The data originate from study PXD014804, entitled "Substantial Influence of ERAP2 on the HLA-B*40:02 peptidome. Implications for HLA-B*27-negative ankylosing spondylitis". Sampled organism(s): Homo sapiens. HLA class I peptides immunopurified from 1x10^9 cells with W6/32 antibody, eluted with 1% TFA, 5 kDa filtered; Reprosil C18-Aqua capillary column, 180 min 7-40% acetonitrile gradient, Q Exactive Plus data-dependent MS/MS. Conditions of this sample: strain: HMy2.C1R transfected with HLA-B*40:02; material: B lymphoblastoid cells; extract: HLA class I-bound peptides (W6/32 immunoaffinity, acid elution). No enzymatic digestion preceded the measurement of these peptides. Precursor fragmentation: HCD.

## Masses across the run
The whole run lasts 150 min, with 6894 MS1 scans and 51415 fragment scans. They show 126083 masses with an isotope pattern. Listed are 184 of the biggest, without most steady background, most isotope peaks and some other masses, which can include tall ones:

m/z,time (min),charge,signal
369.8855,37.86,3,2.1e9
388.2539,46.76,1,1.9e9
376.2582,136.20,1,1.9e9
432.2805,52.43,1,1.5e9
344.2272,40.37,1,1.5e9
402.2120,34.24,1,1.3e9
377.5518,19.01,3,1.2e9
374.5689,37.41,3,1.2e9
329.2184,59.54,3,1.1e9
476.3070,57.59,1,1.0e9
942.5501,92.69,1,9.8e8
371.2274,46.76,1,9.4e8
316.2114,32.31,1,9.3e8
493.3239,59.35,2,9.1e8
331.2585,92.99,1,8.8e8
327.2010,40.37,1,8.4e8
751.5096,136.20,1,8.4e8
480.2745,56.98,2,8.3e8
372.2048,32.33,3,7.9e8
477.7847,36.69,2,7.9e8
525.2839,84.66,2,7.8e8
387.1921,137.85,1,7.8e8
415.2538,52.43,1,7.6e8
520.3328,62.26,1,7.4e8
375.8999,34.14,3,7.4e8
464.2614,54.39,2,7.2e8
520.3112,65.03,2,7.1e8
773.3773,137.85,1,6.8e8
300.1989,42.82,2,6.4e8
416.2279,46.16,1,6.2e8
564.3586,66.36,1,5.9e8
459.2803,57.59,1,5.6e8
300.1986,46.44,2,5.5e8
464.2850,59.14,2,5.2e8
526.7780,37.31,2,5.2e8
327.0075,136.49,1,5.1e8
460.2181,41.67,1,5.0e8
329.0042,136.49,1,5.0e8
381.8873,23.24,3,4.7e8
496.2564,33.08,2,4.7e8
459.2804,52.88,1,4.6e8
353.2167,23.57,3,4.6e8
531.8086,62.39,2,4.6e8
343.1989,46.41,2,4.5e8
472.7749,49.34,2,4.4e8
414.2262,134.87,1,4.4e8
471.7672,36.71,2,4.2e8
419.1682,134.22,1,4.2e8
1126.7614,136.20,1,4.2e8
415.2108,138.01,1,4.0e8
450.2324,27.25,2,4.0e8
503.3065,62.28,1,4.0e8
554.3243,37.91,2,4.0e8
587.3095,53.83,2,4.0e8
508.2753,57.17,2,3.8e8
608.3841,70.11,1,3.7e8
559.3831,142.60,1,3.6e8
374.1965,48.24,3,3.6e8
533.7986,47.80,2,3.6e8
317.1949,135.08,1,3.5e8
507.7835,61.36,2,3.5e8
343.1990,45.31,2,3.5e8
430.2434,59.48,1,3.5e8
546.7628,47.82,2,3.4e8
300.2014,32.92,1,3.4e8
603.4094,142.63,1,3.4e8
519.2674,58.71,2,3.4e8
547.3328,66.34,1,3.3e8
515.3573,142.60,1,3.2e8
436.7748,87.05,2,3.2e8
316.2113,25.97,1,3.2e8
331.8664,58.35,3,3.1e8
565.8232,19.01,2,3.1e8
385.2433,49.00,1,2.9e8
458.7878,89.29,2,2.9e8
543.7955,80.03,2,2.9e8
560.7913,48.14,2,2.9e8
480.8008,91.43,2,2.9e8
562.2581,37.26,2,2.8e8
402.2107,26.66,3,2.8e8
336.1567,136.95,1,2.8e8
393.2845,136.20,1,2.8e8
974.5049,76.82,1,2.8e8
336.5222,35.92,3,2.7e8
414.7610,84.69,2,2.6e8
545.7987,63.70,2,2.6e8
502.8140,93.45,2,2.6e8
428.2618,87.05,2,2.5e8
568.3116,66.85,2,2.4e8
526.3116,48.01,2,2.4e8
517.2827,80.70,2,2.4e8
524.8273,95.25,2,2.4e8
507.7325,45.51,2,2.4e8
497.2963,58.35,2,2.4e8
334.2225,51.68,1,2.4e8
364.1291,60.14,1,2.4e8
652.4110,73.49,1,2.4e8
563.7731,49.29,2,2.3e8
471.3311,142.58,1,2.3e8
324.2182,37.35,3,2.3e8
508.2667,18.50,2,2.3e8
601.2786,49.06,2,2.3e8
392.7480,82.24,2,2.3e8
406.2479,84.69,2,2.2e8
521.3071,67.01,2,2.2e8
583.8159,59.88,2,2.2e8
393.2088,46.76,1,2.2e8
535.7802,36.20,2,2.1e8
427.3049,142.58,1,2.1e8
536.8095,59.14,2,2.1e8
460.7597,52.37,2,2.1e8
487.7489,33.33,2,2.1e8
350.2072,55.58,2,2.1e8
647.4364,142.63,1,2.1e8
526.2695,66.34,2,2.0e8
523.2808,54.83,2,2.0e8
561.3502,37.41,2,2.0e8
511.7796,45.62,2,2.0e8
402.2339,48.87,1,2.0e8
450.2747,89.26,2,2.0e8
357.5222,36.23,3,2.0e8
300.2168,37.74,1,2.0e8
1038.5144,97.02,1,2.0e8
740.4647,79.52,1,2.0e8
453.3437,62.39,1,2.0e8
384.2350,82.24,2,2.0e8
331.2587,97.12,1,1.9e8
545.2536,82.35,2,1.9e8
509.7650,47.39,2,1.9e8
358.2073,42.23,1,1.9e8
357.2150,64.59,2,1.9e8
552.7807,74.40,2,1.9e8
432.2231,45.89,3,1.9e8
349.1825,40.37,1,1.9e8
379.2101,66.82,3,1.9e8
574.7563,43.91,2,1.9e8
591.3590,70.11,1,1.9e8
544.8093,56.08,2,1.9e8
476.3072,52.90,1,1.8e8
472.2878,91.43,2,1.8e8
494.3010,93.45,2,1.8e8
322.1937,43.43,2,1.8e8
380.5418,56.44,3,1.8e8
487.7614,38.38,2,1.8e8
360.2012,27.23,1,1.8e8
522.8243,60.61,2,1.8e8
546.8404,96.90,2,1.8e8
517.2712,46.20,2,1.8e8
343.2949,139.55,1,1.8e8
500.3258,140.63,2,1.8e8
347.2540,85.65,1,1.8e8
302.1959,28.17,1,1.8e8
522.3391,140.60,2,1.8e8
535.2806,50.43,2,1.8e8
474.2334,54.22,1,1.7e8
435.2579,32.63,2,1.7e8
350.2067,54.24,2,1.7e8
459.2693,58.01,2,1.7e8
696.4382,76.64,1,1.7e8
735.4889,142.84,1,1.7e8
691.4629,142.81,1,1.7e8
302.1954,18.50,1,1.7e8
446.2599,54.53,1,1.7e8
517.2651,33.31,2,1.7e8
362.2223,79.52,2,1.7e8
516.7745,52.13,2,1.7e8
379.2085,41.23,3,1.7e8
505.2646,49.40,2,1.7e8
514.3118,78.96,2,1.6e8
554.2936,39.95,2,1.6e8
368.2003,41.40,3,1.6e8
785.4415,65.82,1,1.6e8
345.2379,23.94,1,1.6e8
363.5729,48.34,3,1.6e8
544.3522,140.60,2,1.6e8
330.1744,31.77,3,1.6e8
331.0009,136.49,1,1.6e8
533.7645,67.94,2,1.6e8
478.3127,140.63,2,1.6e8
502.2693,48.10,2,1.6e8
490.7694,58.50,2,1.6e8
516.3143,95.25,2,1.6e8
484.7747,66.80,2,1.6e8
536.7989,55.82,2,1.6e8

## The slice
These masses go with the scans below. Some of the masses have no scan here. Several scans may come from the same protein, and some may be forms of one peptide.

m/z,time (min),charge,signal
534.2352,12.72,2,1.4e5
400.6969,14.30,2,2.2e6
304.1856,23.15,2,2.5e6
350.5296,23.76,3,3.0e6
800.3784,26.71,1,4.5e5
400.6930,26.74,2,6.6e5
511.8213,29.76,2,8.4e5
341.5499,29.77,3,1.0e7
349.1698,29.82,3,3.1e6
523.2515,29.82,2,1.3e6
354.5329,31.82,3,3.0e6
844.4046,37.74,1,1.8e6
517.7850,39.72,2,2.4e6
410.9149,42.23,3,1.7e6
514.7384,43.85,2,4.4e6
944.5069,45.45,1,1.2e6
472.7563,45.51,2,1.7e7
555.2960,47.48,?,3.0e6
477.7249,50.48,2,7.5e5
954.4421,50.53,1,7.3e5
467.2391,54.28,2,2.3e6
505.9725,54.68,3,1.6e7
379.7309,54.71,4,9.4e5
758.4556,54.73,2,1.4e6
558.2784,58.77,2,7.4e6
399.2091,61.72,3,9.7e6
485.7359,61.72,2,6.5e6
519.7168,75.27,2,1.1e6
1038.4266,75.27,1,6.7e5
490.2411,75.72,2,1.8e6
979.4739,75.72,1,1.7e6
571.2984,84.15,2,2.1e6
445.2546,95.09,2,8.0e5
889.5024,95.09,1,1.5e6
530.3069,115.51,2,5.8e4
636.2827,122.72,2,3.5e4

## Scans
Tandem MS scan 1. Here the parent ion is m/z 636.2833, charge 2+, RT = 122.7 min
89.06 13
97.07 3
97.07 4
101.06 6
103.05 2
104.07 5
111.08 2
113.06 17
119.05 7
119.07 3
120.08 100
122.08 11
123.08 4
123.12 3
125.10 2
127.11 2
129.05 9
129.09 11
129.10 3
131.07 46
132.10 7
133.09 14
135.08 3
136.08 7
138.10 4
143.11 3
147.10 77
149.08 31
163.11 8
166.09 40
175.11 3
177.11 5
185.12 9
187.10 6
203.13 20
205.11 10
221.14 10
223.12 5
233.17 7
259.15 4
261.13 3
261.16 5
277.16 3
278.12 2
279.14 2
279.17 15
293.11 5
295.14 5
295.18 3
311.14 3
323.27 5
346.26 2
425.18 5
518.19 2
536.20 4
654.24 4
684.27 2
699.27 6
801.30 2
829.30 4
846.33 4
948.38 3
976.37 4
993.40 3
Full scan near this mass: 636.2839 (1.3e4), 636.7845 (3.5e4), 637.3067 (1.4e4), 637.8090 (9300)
Leading candidate: YEENYFFIF [confident]
Protein: RNA polymerase II-associated factor 1 homolog (PAF1, Q8N7H5)
Interpreted peaks: imm F 120.08 | y1 166.09 | y2 279.17 | imm Y 136.08 | b5 699.27 | internal NYF 425.18 | b2 293.11 | y2-H2O 261.16 | b6 846.33 | b7-NH3 976.37 | b4 536.20 | b6-NH3 829.30 | b7 993.40 | b4-H2O 518.19

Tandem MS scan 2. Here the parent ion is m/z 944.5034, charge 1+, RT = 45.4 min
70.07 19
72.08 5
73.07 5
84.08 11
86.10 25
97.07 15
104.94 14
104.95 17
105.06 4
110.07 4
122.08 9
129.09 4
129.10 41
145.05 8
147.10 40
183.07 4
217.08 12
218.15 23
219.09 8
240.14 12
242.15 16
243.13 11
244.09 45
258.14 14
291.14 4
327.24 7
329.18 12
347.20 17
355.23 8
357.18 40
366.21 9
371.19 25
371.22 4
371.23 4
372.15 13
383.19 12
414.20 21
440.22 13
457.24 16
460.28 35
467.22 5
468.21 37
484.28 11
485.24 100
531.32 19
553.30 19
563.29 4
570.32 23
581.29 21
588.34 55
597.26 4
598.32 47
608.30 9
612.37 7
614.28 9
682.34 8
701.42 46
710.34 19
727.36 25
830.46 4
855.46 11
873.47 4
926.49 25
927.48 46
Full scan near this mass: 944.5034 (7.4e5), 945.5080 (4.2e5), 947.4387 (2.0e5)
Leading candidate: NEIGAIEKA [confident]
Protein: Growth hormone-inducible transmembrane protein (GHITM, Q9H3K2)
Interpreted peaks: b5 485.24 | y6 588.34 | b6 598.32 | precursor-NH3 927.48 | y7 701.42 | b2 244.09 | b3 357.18 | b5-NH3 468.21 | y4 460.28 | b7 727.36 | imm L/I 86.10 | internal EIGA 371.19 | precursor-H2O 926.49 | y6-H2O 570.32 | y2 218.15 | b4 414.20 | b6-NH3 581.29 | y5 531.32 | b7-NH3 710.34 | a5 457.24 | internal IGA 242.15 | internal EK 258.14 | a3 329.18 | internal EK-H2O 240.14 | b8 855.46 | imm K-NH3 84.08 | internal EI 243.13 | internal IGAI 355.23 | b5-H2O 467.22 | y8 830.46

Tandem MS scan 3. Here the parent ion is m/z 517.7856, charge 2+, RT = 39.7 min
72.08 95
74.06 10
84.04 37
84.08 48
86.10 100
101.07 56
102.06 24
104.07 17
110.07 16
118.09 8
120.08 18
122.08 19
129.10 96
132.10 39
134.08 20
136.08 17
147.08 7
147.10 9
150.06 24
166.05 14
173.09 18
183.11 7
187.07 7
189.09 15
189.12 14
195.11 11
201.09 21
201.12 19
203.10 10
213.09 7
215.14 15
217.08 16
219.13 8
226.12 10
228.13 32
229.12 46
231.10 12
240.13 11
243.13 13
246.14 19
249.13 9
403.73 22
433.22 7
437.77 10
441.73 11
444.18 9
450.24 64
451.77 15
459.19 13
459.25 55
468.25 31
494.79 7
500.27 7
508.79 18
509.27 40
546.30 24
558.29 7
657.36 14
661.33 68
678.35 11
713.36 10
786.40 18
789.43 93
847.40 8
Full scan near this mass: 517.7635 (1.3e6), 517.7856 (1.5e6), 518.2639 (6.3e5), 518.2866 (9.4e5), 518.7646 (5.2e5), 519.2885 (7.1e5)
Leading candidate: REFIDKQV [leaning]; else REFLDKQV [doubtful]
Protein: Microtubule-associated serine/threonine-protein kinase 3 (MAST3, O60307) (or a close relative)
Interpreted peaks (first sequence): imm L/I 86.10 | imm V 72.08 | b6 789.43 | b5 661.33 | b7-H2O(2+) 450.24 | imm Q 101.07 | b7(2+) 459.25 | imm K-NH3 84.08 | y2-NH3 229.12 | precursor-NH3(2+) 509.27 | imm E-H2O 84.04 | y2-H2O 228.13 | b4 546.30 | imm E 102.06 | y2 246.14 | imm F 120.08 | y1 118.09 | b3 433.22

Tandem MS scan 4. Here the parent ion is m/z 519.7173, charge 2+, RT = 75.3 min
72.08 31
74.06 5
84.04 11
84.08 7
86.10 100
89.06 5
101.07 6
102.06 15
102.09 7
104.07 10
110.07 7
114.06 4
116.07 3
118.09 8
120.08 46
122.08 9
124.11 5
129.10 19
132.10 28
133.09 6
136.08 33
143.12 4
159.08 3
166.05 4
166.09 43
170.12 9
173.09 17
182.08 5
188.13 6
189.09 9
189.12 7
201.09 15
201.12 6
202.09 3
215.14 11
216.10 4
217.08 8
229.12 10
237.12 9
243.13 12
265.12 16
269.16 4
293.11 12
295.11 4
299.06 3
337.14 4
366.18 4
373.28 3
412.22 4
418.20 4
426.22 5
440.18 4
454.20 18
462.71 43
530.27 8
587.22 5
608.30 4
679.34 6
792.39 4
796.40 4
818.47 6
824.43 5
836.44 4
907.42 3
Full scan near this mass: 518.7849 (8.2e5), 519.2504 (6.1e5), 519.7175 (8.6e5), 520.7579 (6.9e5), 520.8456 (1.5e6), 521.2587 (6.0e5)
Leading candidate: YEFM[Oxidation]SQAF [confident]
Protein: Vacuolar protein sorting-associated protein 35 (VPS35, Q96QK1)
Interpreted peaks: imm F 120.08 | y1 166.09 | imm Y 136.08 | a2 265.12 | imm E 102.06 | b2 293.11 | imm E-H2O 84.04 | y2 237.12 | imm Q 101.07 | b4 587.22 | b3 440.18

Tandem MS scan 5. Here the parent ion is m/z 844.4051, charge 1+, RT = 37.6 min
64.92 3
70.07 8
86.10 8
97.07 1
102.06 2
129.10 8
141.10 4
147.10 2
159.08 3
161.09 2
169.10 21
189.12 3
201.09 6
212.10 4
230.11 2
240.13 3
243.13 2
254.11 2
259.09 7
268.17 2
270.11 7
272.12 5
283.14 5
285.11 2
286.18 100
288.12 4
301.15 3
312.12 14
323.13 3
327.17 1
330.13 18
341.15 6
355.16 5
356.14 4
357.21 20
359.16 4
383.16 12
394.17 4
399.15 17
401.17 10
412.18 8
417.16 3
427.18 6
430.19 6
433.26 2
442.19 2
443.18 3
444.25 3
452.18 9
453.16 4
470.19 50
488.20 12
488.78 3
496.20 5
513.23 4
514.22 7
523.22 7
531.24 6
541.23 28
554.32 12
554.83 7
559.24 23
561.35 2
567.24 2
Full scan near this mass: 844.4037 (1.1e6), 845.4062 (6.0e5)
Leading candidate: EEAASAPAV [confident]
Protein: Caprin-1 (CAPRIN1, Q14444)
Interpreted peaks: y3 286.18 | b5-H2O 470.19 | b6-H2O 541.23 | b6 559.24 | internal AP 169.10 | y4 357.21 | b3 330.13 | b5 488.20 | b4-H2O 383.16 | b4 401.17 | imm P 70.07 | b2 259.09 | internal EA 201.09 | a6 531.24 | internal EAA 272.12 | internal EAAS 359.16 | internal AP-CO 141.10 | internal AAS-H2O 212.10 | y5 444.25 | internal AASA 301.15 | y2 189.12 | internal APA 240.13 | internal AS 159.08 | internal EAA-H2O 254.11 | a1 102.06 | internal AAS 230.11 | y3-H2O 268.17 | internal ASAP 327.17

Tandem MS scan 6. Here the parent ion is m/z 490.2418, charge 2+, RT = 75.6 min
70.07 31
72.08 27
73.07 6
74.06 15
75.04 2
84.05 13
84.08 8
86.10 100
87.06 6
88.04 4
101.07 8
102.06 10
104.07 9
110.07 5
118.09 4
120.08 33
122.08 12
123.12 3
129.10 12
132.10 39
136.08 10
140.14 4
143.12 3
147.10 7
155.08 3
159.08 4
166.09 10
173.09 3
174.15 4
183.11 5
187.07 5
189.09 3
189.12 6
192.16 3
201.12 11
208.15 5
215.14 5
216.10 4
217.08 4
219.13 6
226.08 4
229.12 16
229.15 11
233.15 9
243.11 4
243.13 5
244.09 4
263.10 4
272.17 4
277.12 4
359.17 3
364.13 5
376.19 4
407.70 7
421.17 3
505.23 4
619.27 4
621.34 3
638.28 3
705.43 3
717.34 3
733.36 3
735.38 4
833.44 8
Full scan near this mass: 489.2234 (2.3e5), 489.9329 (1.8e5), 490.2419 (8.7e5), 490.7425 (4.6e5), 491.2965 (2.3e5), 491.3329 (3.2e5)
Leading candidate: LDFENQTL [confident]
Protein: Caprin-1 (CAPRIN1, Q14444)
Interpreted peaks: imm L/I 86.10 | y1 132.10 | imm F 120.08 | b2 229.12 | imm T 74.06 | imm E-H2O 84.05 | a2 201.12 | imm E 102.06 | y2 233.15 | imm Q 101.07 | imm N 87.06 | y2-H2O 215.14 | imm D 88.04 | b3 376.19 | b4 505.23 | b5 619.27 | y6-H2O 733.36

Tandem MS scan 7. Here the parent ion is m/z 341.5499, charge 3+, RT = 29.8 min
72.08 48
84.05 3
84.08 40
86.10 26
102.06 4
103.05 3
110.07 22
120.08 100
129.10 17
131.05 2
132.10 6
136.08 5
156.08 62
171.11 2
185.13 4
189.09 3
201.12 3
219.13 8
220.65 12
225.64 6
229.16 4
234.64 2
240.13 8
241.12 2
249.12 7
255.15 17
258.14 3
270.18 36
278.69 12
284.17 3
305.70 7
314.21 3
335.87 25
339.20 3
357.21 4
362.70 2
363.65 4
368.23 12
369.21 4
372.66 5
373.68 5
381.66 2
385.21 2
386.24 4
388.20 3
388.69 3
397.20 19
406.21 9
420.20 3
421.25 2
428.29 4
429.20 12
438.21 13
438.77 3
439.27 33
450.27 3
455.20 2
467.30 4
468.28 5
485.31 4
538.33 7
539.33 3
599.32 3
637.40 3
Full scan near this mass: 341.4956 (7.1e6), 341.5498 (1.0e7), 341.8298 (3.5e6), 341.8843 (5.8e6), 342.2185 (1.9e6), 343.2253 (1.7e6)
Leading candidate: KEKVVALVH [confident]
Protein: Interleukin-32 (IL32, P24001)
Interpreted peaks: y1 156.08 | imm V 72.08 | imm K-NH3 84.08 | internal VVA 270.18 | y4 439.27 | imm L/I 86.10 | precursor-NH3(3+) 335.87 | imm H 110.07 | y2 255.15 | y3 368.23 | b2-H2O 240.13 | y5 538.33 | b4-NH3 468.28 | internal EKV 357.21 | internal AL 185.13 | b4-H2O 467.30 | imm E 102.06 | b4 485.31 | b3 386.24 | b3-NH3 369.21 | b2 258.14 | internal EKV-H2O 339.20 | y6 637.40 | imm E-H2O 84.05 | y8-H2O(2+) 438.77 | b4-NH3(2+) 234.64 | internal VA 171.11 | b2-NH3 241.12

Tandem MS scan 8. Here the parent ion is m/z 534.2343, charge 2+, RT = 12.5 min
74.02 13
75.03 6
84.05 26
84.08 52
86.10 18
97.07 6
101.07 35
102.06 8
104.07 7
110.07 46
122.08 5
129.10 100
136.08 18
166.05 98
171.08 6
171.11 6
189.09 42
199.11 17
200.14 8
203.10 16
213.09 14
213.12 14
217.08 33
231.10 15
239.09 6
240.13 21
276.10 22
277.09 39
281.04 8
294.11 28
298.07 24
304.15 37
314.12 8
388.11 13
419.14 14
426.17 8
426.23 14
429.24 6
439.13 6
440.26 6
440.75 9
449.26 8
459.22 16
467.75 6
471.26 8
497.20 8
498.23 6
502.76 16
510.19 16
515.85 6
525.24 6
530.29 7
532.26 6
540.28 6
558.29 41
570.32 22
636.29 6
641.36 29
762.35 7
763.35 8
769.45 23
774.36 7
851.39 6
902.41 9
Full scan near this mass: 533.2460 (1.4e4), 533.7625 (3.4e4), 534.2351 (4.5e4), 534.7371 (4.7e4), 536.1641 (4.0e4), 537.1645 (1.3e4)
Leading candidate: SEKNVSEQM[Oxidation] [fairly confident]
Protein: RecQ-mediated genome instability protein 1 (RMI1, Q9H9A7)
Interpreted peaks: y1 166.05 | imm K-NH3 84.08 | a2 189.09 | b5 558.29 | y2-NH3 277.09 | imm Q 101.07 | b2 217.08 | y2 294.11 | imm E-H2O 84.05 | y2-H2O 276.10 | b4 459.22 | y4 510.19 | b8 902.41 | imm E 102.06 | b7 774.36 | a5 530.29 | y7 851.39 | b5-H2O 540.28 | internal KNVS 429.24

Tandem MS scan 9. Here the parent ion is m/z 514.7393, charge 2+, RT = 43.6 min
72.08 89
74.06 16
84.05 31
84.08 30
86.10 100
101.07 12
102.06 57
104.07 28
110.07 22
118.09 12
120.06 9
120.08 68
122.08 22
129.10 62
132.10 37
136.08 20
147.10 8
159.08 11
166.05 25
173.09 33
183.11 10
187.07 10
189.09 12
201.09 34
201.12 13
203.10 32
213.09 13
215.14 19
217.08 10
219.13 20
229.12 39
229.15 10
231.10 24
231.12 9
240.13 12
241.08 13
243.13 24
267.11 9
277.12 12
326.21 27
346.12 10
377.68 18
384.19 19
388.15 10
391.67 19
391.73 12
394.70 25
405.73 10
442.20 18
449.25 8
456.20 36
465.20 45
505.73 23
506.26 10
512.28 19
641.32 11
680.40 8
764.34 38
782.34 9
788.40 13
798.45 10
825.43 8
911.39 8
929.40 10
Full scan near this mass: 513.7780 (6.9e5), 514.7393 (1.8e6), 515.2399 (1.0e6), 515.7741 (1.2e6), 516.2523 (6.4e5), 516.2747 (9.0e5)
Leading candidate: [Gln->pyro-Glu]-QEFEKHEV [confident]
Protein: Dual specificity protein phosphatase 22 (DUSP22, Q9NRW4)
Interpreted peaks: imm V 72.08 | imm F 120.08 | imm E 102.06 | y2-H2O 229.12 | b6-H2O 764.34 | b7(2+) 456.20 | a1 84.05 | imm K-NH3 84.08 | y6(2+) 394.70 | precursor-H2O(2+) 505.73 | imm H 110.07 | y3 384.19 | b6(2+) 391.67 | y4 512.28 | a2 213.09 | b2 241.08 | y6 788.40 | y1 118.09 | imm Q 101.07 | y5 641.32 | b3 388.15 | b6 782.34 | b7 911.39

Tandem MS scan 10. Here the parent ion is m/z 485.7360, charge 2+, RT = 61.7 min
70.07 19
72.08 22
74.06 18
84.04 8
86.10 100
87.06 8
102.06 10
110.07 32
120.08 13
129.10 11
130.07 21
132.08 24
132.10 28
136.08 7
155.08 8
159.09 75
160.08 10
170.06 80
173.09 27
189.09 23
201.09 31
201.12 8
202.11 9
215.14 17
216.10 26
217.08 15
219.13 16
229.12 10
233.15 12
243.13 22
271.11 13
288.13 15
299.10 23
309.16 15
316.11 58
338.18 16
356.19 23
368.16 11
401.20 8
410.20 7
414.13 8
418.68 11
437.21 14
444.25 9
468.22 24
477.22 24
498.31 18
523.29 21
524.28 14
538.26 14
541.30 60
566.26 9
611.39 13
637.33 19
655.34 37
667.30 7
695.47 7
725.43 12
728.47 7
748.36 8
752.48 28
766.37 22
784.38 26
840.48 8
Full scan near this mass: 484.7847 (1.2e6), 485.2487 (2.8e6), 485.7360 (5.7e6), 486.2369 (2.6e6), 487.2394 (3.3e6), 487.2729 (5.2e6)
Leading candidate: WEDALHTV [fairly confident]
Protein: Dual specificity protein phosphatase 22 (DUSP22, Q9NRW4)
Interpreted peaks: imm L/I 86.10 | imm W 159.09 | internal EDA 316.11 | y6 655.34 | imm H 110.07 | y7 784.38 | precursor-NH3(2+) 477.22 | y3 356.19 | y7-H2O 766.37 | imm V 72.08 | y6-H2O 637.33 | imm T 74.06 | y3-H2O 338.18 | y2 219.13 | a2 288.13 | internal DALH 437.21 | imm E 102.06 | y2-H2O 201.12 | imm E-H2O 84.04

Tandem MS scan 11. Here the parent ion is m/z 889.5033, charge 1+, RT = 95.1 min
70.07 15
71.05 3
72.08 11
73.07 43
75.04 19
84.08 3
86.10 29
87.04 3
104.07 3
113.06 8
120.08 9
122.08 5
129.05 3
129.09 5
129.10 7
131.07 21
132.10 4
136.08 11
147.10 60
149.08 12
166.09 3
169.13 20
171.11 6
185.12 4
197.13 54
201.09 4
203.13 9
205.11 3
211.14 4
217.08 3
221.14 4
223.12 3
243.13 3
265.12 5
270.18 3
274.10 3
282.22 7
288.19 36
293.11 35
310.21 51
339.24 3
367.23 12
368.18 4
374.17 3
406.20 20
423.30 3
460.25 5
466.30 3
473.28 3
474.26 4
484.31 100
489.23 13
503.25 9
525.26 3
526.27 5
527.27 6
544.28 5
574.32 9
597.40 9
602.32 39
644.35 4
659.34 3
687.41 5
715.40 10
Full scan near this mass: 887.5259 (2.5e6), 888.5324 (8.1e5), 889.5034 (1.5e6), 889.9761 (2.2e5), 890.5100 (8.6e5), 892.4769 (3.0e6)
Leading candidate: YEIPVIGV [confident]
Protein: Nucleotide sugar transporter SLC35B4 (SLC35B4, Q969S0)
Interpreted peaks: y5 484.31 | internal PV 197.13 | internal IPV 310.21 | b5 602.32 | y3 288.19 | b2 293.11 | imm L/I 86.10 | internal PV-CO 169.13 | b3 406.20 | imm P 70.07 | internal PVIG 367.23 | imm V 72.08 | imm Y 136.08 | b6 715.40 | y6 597.40 | a5 574.32 | b4 503.25 | internal IG 171.11 | a6 687.41 | a2 265.12 | internal IP 211.14 | internal EI 243.13 | internal IPVI 423.30 | y3-H2O 270.18

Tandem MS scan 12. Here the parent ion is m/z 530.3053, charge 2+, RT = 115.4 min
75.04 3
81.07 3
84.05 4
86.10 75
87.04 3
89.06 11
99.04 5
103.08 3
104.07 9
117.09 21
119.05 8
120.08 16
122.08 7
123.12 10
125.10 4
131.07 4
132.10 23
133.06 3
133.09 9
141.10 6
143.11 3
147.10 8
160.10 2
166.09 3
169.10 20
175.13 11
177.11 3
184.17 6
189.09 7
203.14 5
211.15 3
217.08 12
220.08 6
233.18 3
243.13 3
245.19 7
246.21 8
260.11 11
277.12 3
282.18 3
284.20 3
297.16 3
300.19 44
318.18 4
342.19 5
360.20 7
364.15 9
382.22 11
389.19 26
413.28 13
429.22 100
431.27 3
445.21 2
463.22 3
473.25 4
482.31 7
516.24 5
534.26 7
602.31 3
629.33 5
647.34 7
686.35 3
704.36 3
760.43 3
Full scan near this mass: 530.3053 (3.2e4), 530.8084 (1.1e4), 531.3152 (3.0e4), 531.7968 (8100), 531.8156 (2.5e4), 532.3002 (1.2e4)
Leading candidate: SEFVALLPAL [fairly confident]
Protein: AP-5 complex subunit zeta-1 (AP5Z1, O43299)
Interpreted peaks: imm L/I 86.10 | y3 300.19 | y1 132.10 | imm F 120.08 | y4 413.28 | b2 217.08 | b3 364.15 | b6 647.34 | a2 189.09 | b5 534.26 | b5-H2O 516.24 | y2 203.14 | b6-H2O 629.33 | imm E-H2O 84.05 | internal FVA 318.18 | b4 463.22 | b7 760.43 | internal FVAL 431.27 | y3-H2O 282.18 | internal VAL 284.20 | b4-H2O 445.21

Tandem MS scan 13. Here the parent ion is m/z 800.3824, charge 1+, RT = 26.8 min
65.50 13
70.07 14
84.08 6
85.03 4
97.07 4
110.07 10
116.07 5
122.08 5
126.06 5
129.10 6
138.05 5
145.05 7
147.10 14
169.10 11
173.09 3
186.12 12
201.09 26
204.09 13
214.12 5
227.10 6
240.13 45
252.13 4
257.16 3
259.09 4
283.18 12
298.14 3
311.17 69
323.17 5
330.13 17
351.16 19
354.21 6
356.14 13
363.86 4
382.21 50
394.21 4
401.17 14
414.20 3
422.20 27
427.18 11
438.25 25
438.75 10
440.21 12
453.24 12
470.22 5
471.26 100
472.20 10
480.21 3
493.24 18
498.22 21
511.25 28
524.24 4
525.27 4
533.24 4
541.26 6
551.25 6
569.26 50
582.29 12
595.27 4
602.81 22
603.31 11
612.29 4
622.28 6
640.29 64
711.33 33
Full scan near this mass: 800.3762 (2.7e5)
Leading candidate: AEEPAAAAA [confident]
Protein: Myristoylated alanine-rich C-kinase substrate (MARCKS, P29966)
Interpreted peaks: y6 471.26 | internal PAAA 311.17 | b7 640.29 | b6 569.26 | internal PAAAA 382.21 | internal PAA 240.13 | b8 711.33 | b2 201.09 | b5 498.22 | b3 330.13 | imm P 70.07 | internal EEP 356.14 | y7-H2O 582.29 | b4 427.18 | b6-H2O 551.25 | b7-H2O 622.28 | a6 541.26 | y3-H2O 214.12 | a5 470.22 | a2 173.09 | internal EPA 298.14 | b5-H2O 480.21

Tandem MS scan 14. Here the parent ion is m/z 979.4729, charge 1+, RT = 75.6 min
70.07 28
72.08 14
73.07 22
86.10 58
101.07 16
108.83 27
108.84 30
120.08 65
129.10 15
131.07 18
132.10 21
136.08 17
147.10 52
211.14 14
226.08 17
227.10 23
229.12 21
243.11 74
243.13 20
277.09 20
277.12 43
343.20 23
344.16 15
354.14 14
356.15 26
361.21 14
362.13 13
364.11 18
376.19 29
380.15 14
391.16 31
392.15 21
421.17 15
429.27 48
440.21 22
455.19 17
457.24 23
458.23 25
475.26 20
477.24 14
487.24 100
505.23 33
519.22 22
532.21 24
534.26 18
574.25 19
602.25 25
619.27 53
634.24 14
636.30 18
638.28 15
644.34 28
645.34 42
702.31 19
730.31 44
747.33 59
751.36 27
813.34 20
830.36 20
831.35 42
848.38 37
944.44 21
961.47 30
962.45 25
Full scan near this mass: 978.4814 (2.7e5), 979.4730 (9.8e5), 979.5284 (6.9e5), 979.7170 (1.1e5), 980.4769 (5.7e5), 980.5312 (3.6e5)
Same neutral mass as scan 6, at another charge and at about the same time. Recurring here: that scan's b2, b3, b4, b5 and y1.
Leading candidate: LDFENQTL [confident]
Protein: Caprin-1 (CAPRIN1, Q14444)
Interpreted peaks: imm F 120.08 | b6 747.33 | imm L/I 86.10 | b5 619.27 | b6-NH3 730.31 | b7-NH3 831.35 | b7 848.38 | b4 505.23 | internal FEN 391.16 | precursor-H2O 961.47 | b3 376.19 | y6 751.36 | y4-NH3 458.23 | b5-NH3 602.25 | precursor-NH3 962.45 | y4-H2O 457.24 | y3-H2O 343.20 | internal FENQ 519.22 | b2 229.12 | internal DFE 392.15 | y1 132.10 | b7-H2O 830.36 | y4 475.26 | imm Q 101.07 | internal NQT 344.16 | a4 477.24 | y3 361.21

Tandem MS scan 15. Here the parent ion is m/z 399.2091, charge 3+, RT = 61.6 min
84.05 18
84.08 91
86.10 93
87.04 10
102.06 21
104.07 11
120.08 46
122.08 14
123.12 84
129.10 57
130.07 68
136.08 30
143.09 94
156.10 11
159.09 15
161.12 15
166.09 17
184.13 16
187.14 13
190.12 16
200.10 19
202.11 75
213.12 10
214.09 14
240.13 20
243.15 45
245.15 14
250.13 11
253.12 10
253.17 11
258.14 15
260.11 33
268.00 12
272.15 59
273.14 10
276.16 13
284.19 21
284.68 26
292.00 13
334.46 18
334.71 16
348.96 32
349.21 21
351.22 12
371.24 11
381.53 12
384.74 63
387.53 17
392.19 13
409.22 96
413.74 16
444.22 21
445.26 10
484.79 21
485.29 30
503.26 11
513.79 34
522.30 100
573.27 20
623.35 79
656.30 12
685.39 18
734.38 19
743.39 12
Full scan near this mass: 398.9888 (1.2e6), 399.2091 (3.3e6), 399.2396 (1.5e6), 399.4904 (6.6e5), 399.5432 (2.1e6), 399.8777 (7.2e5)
Leading candidate: KEWETIRSF [confident]
Protein: L-aminoadipate-semialdehyde dehydrogenase-phosphopantetheinyl transferase (AASDHPPT, Q9NRN7)
Interpreted peaks: y4 522.30 | y3 409.22 | imm L/I 86.10 | imm K-NH3 84.08 | y5 623.35 | imm F 120.08 | imm E 102.06 | b3 444.22 | b4 573.27 | b2-H2O 240.13 | y6-H2O 734.38 | imm E-H2O 84.05 | y1 166.09 | b2 258.14 | imm W 159.09 | y3-NH3 392.19 | b5-H2O 656.30 | internal TIR 371.24 | y2 253.12

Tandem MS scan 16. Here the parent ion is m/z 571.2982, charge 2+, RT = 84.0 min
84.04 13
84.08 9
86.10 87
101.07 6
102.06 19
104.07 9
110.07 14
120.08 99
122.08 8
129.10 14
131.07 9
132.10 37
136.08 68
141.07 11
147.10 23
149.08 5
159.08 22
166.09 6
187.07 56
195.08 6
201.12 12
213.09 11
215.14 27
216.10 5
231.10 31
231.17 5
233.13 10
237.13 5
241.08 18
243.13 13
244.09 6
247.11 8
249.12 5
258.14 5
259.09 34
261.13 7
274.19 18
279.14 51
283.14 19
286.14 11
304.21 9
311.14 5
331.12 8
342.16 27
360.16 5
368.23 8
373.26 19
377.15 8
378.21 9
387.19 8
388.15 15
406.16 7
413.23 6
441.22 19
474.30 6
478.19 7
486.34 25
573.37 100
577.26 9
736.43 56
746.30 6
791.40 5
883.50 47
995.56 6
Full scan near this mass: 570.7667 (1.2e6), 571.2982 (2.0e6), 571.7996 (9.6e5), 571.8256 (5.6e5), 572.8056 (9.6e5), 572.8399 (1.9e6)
Leading candidate: EEFYSLVRV [confident]
Protein: Protein Jade-3 (JADE3, Q92613)
Interpreted peaks: y5 573.37 | imm F 120.08 | imm L/I 86.10 | imm Y 136.08 | y6 736.43 | y7 883.50 | b2 259.09 | a2 231.10 | y4 486.34 | internal FY-CO 283.14 | y3 373.26 | a1 102.06 | b2-H2O 241.08 | y2 274.19 | b3-H2O 388.15 | imm E-H2O 84.04 | internal SL 201.12 | b3 406.16 | internal FY 311.14

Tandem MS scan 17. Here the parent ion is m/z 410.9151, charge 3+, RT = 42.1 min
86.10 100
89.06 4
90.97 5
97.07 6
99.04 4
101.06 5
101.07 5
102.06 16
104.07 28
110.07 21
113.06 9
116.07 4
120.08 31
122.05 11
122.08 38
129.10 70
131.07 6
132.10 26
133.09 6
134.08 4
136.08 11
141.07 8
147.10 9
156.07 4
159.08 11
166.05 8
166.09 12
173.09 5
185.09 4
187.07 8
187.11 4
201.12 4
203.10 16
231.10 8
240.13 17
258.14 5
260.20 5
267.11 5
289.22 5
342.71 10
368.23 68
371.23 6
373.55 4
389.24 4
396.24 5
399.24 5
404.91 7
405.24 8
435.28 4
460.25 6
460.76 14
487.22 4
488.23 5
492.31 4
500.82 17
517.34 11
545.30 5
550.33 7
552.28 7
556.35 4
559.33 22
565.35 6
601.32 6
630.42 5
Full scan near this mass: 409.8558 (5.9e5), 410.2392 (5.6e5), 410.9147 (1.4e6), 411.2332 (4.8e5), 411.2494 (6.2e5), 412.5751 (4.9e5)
Leading candidate: TEKELLKEKI [confident]
Protein: Coiled-coil domain-containing protein 91 (CCDC91, Q7Z6B0)
Interpreted peaks: imm L/I 86.10 | y1 132.10 | y8(2+) 500.82 | a2 203.10 | imm E 102.06 | y4 517.34 | b2 231.10 | precursor-NH3(3+) 405.24 | precursor-H2O(3+) 404.91 | b9(2+) 550.33 | y3-H2O 371.23 | b5 601.32 | y9(2+) 565.35 | y2 260.20 | y5 630.42 | b4 488.23 | y8-NH3(2+) 492.31 | y9-H2O(2+) 556.35 | y3 389.24

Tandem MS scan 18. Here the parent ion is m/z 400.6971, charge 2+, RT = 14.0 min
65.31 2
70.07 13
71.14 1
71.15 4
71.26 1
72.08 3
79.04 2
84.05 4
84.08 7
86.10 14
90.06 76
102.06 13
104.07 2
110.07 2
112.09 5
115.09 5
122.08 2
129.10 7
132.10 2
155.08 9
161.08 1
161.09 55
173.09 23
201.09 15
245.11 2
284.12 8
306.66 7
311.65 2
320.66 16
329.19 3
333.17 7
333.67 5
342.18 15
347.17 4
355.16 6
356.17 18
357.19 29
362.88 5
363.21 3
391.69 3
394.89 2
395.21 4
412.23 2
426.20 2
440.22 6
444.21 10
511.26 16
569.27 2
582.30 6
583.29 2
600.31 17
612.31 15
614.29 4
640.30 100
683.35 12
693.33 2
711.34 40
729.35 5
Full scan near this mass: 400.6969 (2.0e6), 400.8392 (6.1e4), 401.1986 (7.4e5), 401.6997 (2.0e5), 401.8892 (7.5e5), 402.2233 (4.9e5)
Leading candidate: AERPGEAA [confident]
Protein: Myristoylated alanine-rich C-kinase substrate (MARCKS, P29966)
Interpreted peaks: b6 640.30 | y1 90.06 | y2 161.09 | b7 711.34 | b3 357.19 | a2 173.09 | b7(2+) 356.17 | y6 600.31 | b6(2+) 320.66 | b5 511.26 | b2 201.09 | a6 612.31 | imm P 70.07 | imm E 102.06 | a7 683.35 | y5 444.21 | internal PG 155.08 | internal PGE 284.12 | internal PGEA 355.16 | internal ERPG 440.22 | y6-H2O 582.30 | y7 729.35 | imm R-NH3 112.09 | imm E-H2O 84.05 | b7-H2O(2+) 347.17 | precursor-H2O(2+) 391.69 | a3 329.19 | b7-H2O 693.33 | b6-H2O(2+) 311.65 | y5-H2O 426.20

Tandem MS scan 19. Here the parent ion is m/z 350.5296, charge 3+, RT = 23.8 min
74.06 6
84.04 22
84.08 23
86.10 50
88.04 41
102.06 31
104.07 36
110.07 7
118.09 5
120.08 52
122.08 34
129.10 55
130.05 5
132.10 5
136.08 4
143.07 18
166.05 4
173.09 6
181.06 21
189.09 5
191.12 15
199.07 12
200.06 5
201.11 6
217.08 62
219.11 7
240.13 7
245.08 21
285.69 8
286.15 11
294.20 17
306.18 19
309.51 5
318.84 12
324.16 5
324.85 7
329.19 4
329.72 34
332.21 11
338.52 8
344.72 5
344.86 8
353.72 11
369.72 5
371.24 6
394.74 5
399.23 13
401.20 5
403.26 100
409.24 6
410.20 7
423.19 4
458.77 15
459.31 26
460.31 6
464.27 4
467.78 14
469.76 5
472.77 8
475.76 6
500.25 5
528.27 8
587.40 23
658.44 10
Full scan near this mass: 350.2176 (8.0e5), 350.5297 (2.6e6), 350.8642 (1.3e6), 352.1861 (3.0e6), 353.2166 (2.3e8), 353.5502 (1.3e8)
Leading candidate: DEFAKGRKV [confident]
Protein: Vacuolar protein sorting-associated protein 35 (VPS35, Q96QK1)
Interpreted peaks: y7(2+) 403.26 | a2 217.08 | imm F 120.08 | a1 88.04 | y6(2+) 329.72 | imm E 102.06 | imm K-NH3 84.08 | y5 587.40 | imm E-H2O 84.04 | b2 245.08 | y5(2+) 294.20 | y8-H2O(2+) 458.77 | internal FA-CO 191.12 | y8(2+) 467.78 | y6 658.44 | precursor-NH3(3+) 344.86 | y5-NH3(2+) 285.69 | internal FA 219.11 | y7-NH3(2+) 394.74 | y1 118.09

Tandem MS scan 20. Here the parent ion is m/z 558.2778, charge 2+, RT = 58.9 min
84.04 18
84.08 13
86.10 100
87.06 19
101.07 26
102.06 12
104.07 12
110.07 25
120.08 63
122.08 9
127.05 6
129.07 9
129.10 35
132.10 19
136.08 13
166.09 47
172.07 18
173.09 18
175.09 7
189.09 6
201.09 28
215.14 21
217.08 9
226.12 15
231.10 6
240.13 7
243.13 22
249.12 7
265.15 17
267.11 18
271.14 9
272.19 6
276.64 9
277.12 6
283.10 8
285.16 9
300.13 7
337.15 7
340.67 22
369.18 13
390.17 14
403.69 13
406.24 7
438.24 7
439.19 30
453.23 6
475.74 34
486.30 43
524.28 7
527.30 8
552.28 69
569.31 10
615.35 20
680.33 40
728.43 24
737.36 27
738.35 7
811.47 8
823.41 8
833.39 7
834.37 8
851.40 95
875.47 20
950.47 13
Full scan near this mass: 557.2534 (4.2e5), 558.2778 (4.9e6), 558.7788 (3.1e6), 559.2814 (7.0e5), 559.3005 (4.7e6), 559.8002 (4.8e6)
Leading candidate: HETALQGNVF [confident]
Protein: Death effector domain-containing protein (DEDD, O75618)
Interpreted peaks: imm L/I 86.10 | b8 851.40 | b5 552.28 | imm F 120.08 | y1 166.09 | b6 680.33 | b9(2+) 475.74 | b4 439.19 | b7 737.36 | imm Q 101.07 | imm H 110.07 | b6(2+) 340.67 | imm N 87.06 | internal GN 172.07 | b2 267.11 | imm E-H2O 84.04 | internal TA 173.09 | y2 265.15 | b9 950.47 | b7(2+) 369.18 | imm E 102.06 | internal GNV 271.14 | b5(2+) 276.64 | b8-NH3 834.37 | a8 823.41 | a5 524.28 | internal QGN 300.13 | b8-H2O 833.39 | internal ET 231.10

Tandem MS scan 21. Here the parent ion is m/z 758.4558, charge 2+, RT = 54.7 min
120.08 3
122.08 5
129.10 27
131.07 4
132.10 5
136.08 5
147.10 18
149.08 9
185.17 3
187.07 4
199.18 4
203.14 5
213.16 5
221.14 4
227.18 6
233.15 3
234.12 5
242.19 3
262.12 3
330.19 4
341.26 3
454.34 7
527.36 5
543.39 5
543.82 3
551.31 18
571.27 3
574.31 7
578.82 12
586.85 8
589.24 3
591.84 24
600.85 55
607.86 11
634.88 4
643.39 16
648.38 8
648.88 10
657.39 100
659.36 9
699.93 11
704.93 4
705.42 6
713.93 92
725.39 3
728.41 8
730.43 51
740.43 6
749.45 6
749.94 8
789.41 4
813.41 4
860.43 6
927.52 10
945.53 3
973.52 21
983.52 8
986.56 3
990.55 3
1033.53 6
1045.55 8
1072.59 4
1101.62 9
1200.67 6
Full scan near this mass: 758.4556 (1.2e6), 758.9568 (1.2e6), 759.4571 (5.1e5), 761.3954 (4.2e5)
Leading candidate: NFERNKAIKVIIA [confident]
Protein: C-C chemokine receptor type 7 (CCR7, P32248)
Interpreted peaks: b11(2+) 657.39 | b12(2+) 713.93 | b10(2+) 600.85 | b10-H2O(2+) 591.84 | b8 973.52 | b9(2+) 551.31 | b11-NH3(2+) 648.88 | b9 1101.62 | b11-H2O(2+) 648.38 | precursor-NH3(2+) 749.94 | internal IKVI 454.34 | b12-NH3(2+) 705.42 | precursor-H2O(2+) 749.45 | b7 860.43 | b10 1200.67 | internal II 227.18 | y2 203.14 | internal VI 213.16 | a2 234.12 | y5 543.39 | b12-H2O(2+) 704.93 | b6 789.41 | internal II-CO 199.18 | internal VI-CO 185.17 | imm F 120.08 | internal IKV 341.26 | b2 262.12 | internal IK 242.19

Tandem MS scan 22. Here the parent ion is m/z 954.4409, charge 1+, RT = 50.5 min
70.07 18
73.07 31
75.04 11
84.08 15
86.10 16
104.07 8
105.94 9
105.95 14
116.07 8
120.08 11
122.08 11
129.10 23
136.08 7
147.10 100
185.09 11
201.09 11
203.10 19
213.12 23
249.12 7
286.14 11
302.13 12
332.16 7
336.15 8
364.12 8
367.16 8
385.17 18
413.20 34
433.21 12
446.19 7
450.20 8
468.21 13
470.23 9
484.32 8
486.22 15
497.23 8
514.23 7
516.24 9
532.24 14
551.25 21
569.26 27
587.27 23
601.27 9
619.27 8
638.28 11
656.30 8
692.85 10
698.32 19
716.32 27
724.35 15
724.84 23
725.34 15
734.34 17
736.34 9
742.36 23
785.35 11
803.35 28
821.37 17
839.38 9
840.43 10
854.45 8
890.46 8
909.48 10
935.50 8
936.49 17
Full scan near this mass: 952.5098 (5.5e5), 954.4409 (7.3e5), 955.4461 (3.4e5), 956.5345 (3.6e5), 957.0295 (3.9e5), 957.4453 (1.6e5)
Leading candidate: AETTTTFSP [fairly confident]
Protein: C-C chemokine receptor type 7 (CCR7, P32248)
Interpreted peaks: b6-H2O 587.27 | y2 203.10 | imm P 70.07 | b4-H2O 385.17 | b7-H2O 734.34 | b8-H2O 821.37 | b5-H2O 486.22 | b3 302.13 | y4-H2O 433.21 | imm F 120.08 | b2 201.09 | y2-H2O 185.09 | b8 839.38 | y1 116.07 | internal TFS 336.15 | y3-H2O 332.16

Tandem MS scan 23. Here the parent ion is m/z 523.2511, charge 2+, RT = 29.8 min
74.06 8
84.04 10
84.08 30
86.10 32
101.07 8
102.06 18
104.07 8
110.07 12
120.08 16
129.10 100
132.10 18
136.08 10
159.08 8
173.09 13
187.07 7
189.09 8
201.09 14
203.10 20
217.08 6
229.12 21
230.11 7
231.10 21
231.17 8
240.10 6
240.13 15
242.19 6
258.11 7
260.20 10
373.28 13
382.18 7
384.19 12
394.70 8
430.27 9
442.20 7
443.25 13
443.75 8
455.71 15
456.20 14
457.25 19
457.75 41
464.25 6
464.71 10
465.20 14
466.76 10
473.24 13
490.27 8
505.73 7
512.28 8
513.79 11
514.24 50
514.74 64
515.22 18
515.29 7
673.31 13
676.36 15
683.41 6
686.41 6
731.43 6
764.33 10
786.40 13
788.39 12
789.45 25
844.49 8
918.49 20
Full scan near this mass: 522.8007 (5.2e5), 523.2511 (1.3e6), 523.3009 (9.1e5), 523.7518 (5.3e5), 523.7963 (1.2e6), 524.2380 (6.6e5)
Against scan 9, the neutral mass is about 17.02 Da heavier. Shared peaks include scan 9's y3, y4, y6 and y6(2+). Shifted by that mass, divided by the ion's charge: scan 9's b2 to 258.11, b7(2+) to 464.71.
Leading candidate: QEFEKHEV [fairly confident]
Protein: Dual specificity protein phosphatase 22 (DUSP22, Q9NRW4)
Interpreted peaks: precursor-NH3(2+) 514.74 | precursor-H2O(2+) 514.24 | imm K-NH3 84.08 | y2-H2O 229.12 | imm E 102.06 | imm F 120.08 | b7-H2O(2+) 455.71 | b7-NH3(2+) 456.20 | y6 788.39 | imm H 110.07 | y3 384.19 | imm E-H2O 84.04 | b7(2+) 464.71 | y6(2+) 394.70 | a1 101.07 | y4 512.28 | a2 230.11 | b2 258.11 | b2-H2O 240.10
Likely interfering peptide: GEKDKDLKL/2 at m/z 523.30, with y1 132.10 | b2 187.07 | y2 260.20 | y3 373.28 | b6 673.31 | y6 731.43 | b7 786.40

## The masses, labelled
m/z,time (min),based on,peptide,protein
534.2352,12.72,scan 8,SEKNVSEQM[Oxidation],RMI1
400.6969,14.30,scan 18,AERPGEAA,MARCKS
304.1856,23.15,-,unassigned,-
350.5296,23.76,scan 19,DEFAKGRKV,VPS35
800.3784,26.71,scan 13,AEEPAAAAA,MARCKS
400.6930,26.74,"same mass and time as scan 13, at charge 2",AEEPAAAAA,MARCKS
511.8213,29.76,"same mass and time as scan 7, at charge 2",KEKVVALVH,IL32
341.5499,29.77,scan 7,KEKVVALVH,IL32
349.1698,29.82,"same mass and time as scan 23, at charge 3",QEFEKHEV,DUSP22
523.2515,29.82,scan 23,QEFEKHEV,DUSP22
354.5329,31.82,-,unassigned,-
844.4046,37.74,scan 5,EEAASAPAV,CAPRIN1
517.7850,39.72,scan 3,REFIDKQV (I or L uncertain),MAST3 (or a close relative)
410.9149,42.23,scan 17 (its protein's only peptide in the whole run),TEKELLKEKI,CCDC91 (rests on one peptide)
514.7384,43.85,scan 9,[Gln->pyro-Glu]-QEFEKHEV,DUSP22
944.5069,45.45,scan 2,NEIGAIEKA,GHITM
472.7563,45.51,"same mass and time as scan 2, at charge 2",NEIGAIEKA,GHITM
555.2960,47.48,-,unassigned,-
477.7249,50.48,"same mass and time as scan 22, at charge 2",AETTTTFSP,CCR7
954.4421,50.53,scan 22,AETTTTFSP,CCR7
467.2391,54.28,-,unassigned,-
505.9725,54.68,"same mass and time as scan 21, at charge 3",NFERNKAIKVIIA,CCR7
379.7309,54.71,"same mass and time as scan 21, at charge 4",NFERNKAIKVIIA,CCR7
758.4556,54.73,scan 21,NFERNKAIKVIIA,CCR7
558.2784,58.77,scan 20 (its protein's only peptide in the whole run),HETALQGNVF,DEDD (rests on one peptide)
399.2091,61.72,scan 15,KEWETIRSF,AASDHPPT
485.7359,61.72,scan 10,WEDALHTV,DUSP22
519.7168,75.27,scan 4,YEFM[Oxidation]SQAF,VPS35
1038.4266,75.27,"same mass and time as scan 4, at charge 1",YEFM[Oxidation]SQAF,VPS35
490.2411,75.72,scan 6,LDFENQTL,CAPRIN1
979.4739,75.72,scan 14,LDFENQTL,CAPRIN1
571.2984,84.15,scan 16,EEFYSLVRV,JADE3
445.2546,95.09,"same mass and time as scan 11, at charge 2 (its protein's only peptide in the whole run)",YEIPVIGV,SLC35B4 (rests on one peptide)
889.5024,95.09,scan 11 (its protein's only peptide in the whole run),YEIPVIGV,SLC35B4 (rests on one peptide)
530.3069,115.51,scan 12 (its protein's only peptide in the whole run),SEFVALLPAL,AP5Z1 (rests on one peptide)
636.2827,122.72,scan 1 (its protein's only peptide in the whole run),YEENYFFIF,PAF1 (rests on one peptide)

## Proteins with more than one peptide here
- Scans 4 and 19: 2 peptides of Vacuolar protein sorting-associated protein 35 (VPS35, Q96QK1). These scans cover residues 83-91 and 604-611 of its 796 residues.
- Scans 5, 6 and 14: 2 peptides of Caprin-1 (CAPRIN1, Q14444). These scans cover residues 260-268 and 378-385 of its 709 residues.
- Scans 9, 10 and 23: 2 peptides of Dual specificity protein phosphatase 22 (DUSP22, Q9NRW4). These scans cover residues 111-118 and 136-143 of its 184 residues.
- Scans 13 and 18: 2 peptides of Myristoylated alanine-rich C-kinase substrate (MARCKS, P29966). These scans cover residues 16-23 and 298-306 of its 332 residues.
- Scans 21 and 22: 2 peptides of C-C chemokine receptor type 7 (CCR7, P32248). These scans cover residues 255-267 and 370-378 of its 378 residues.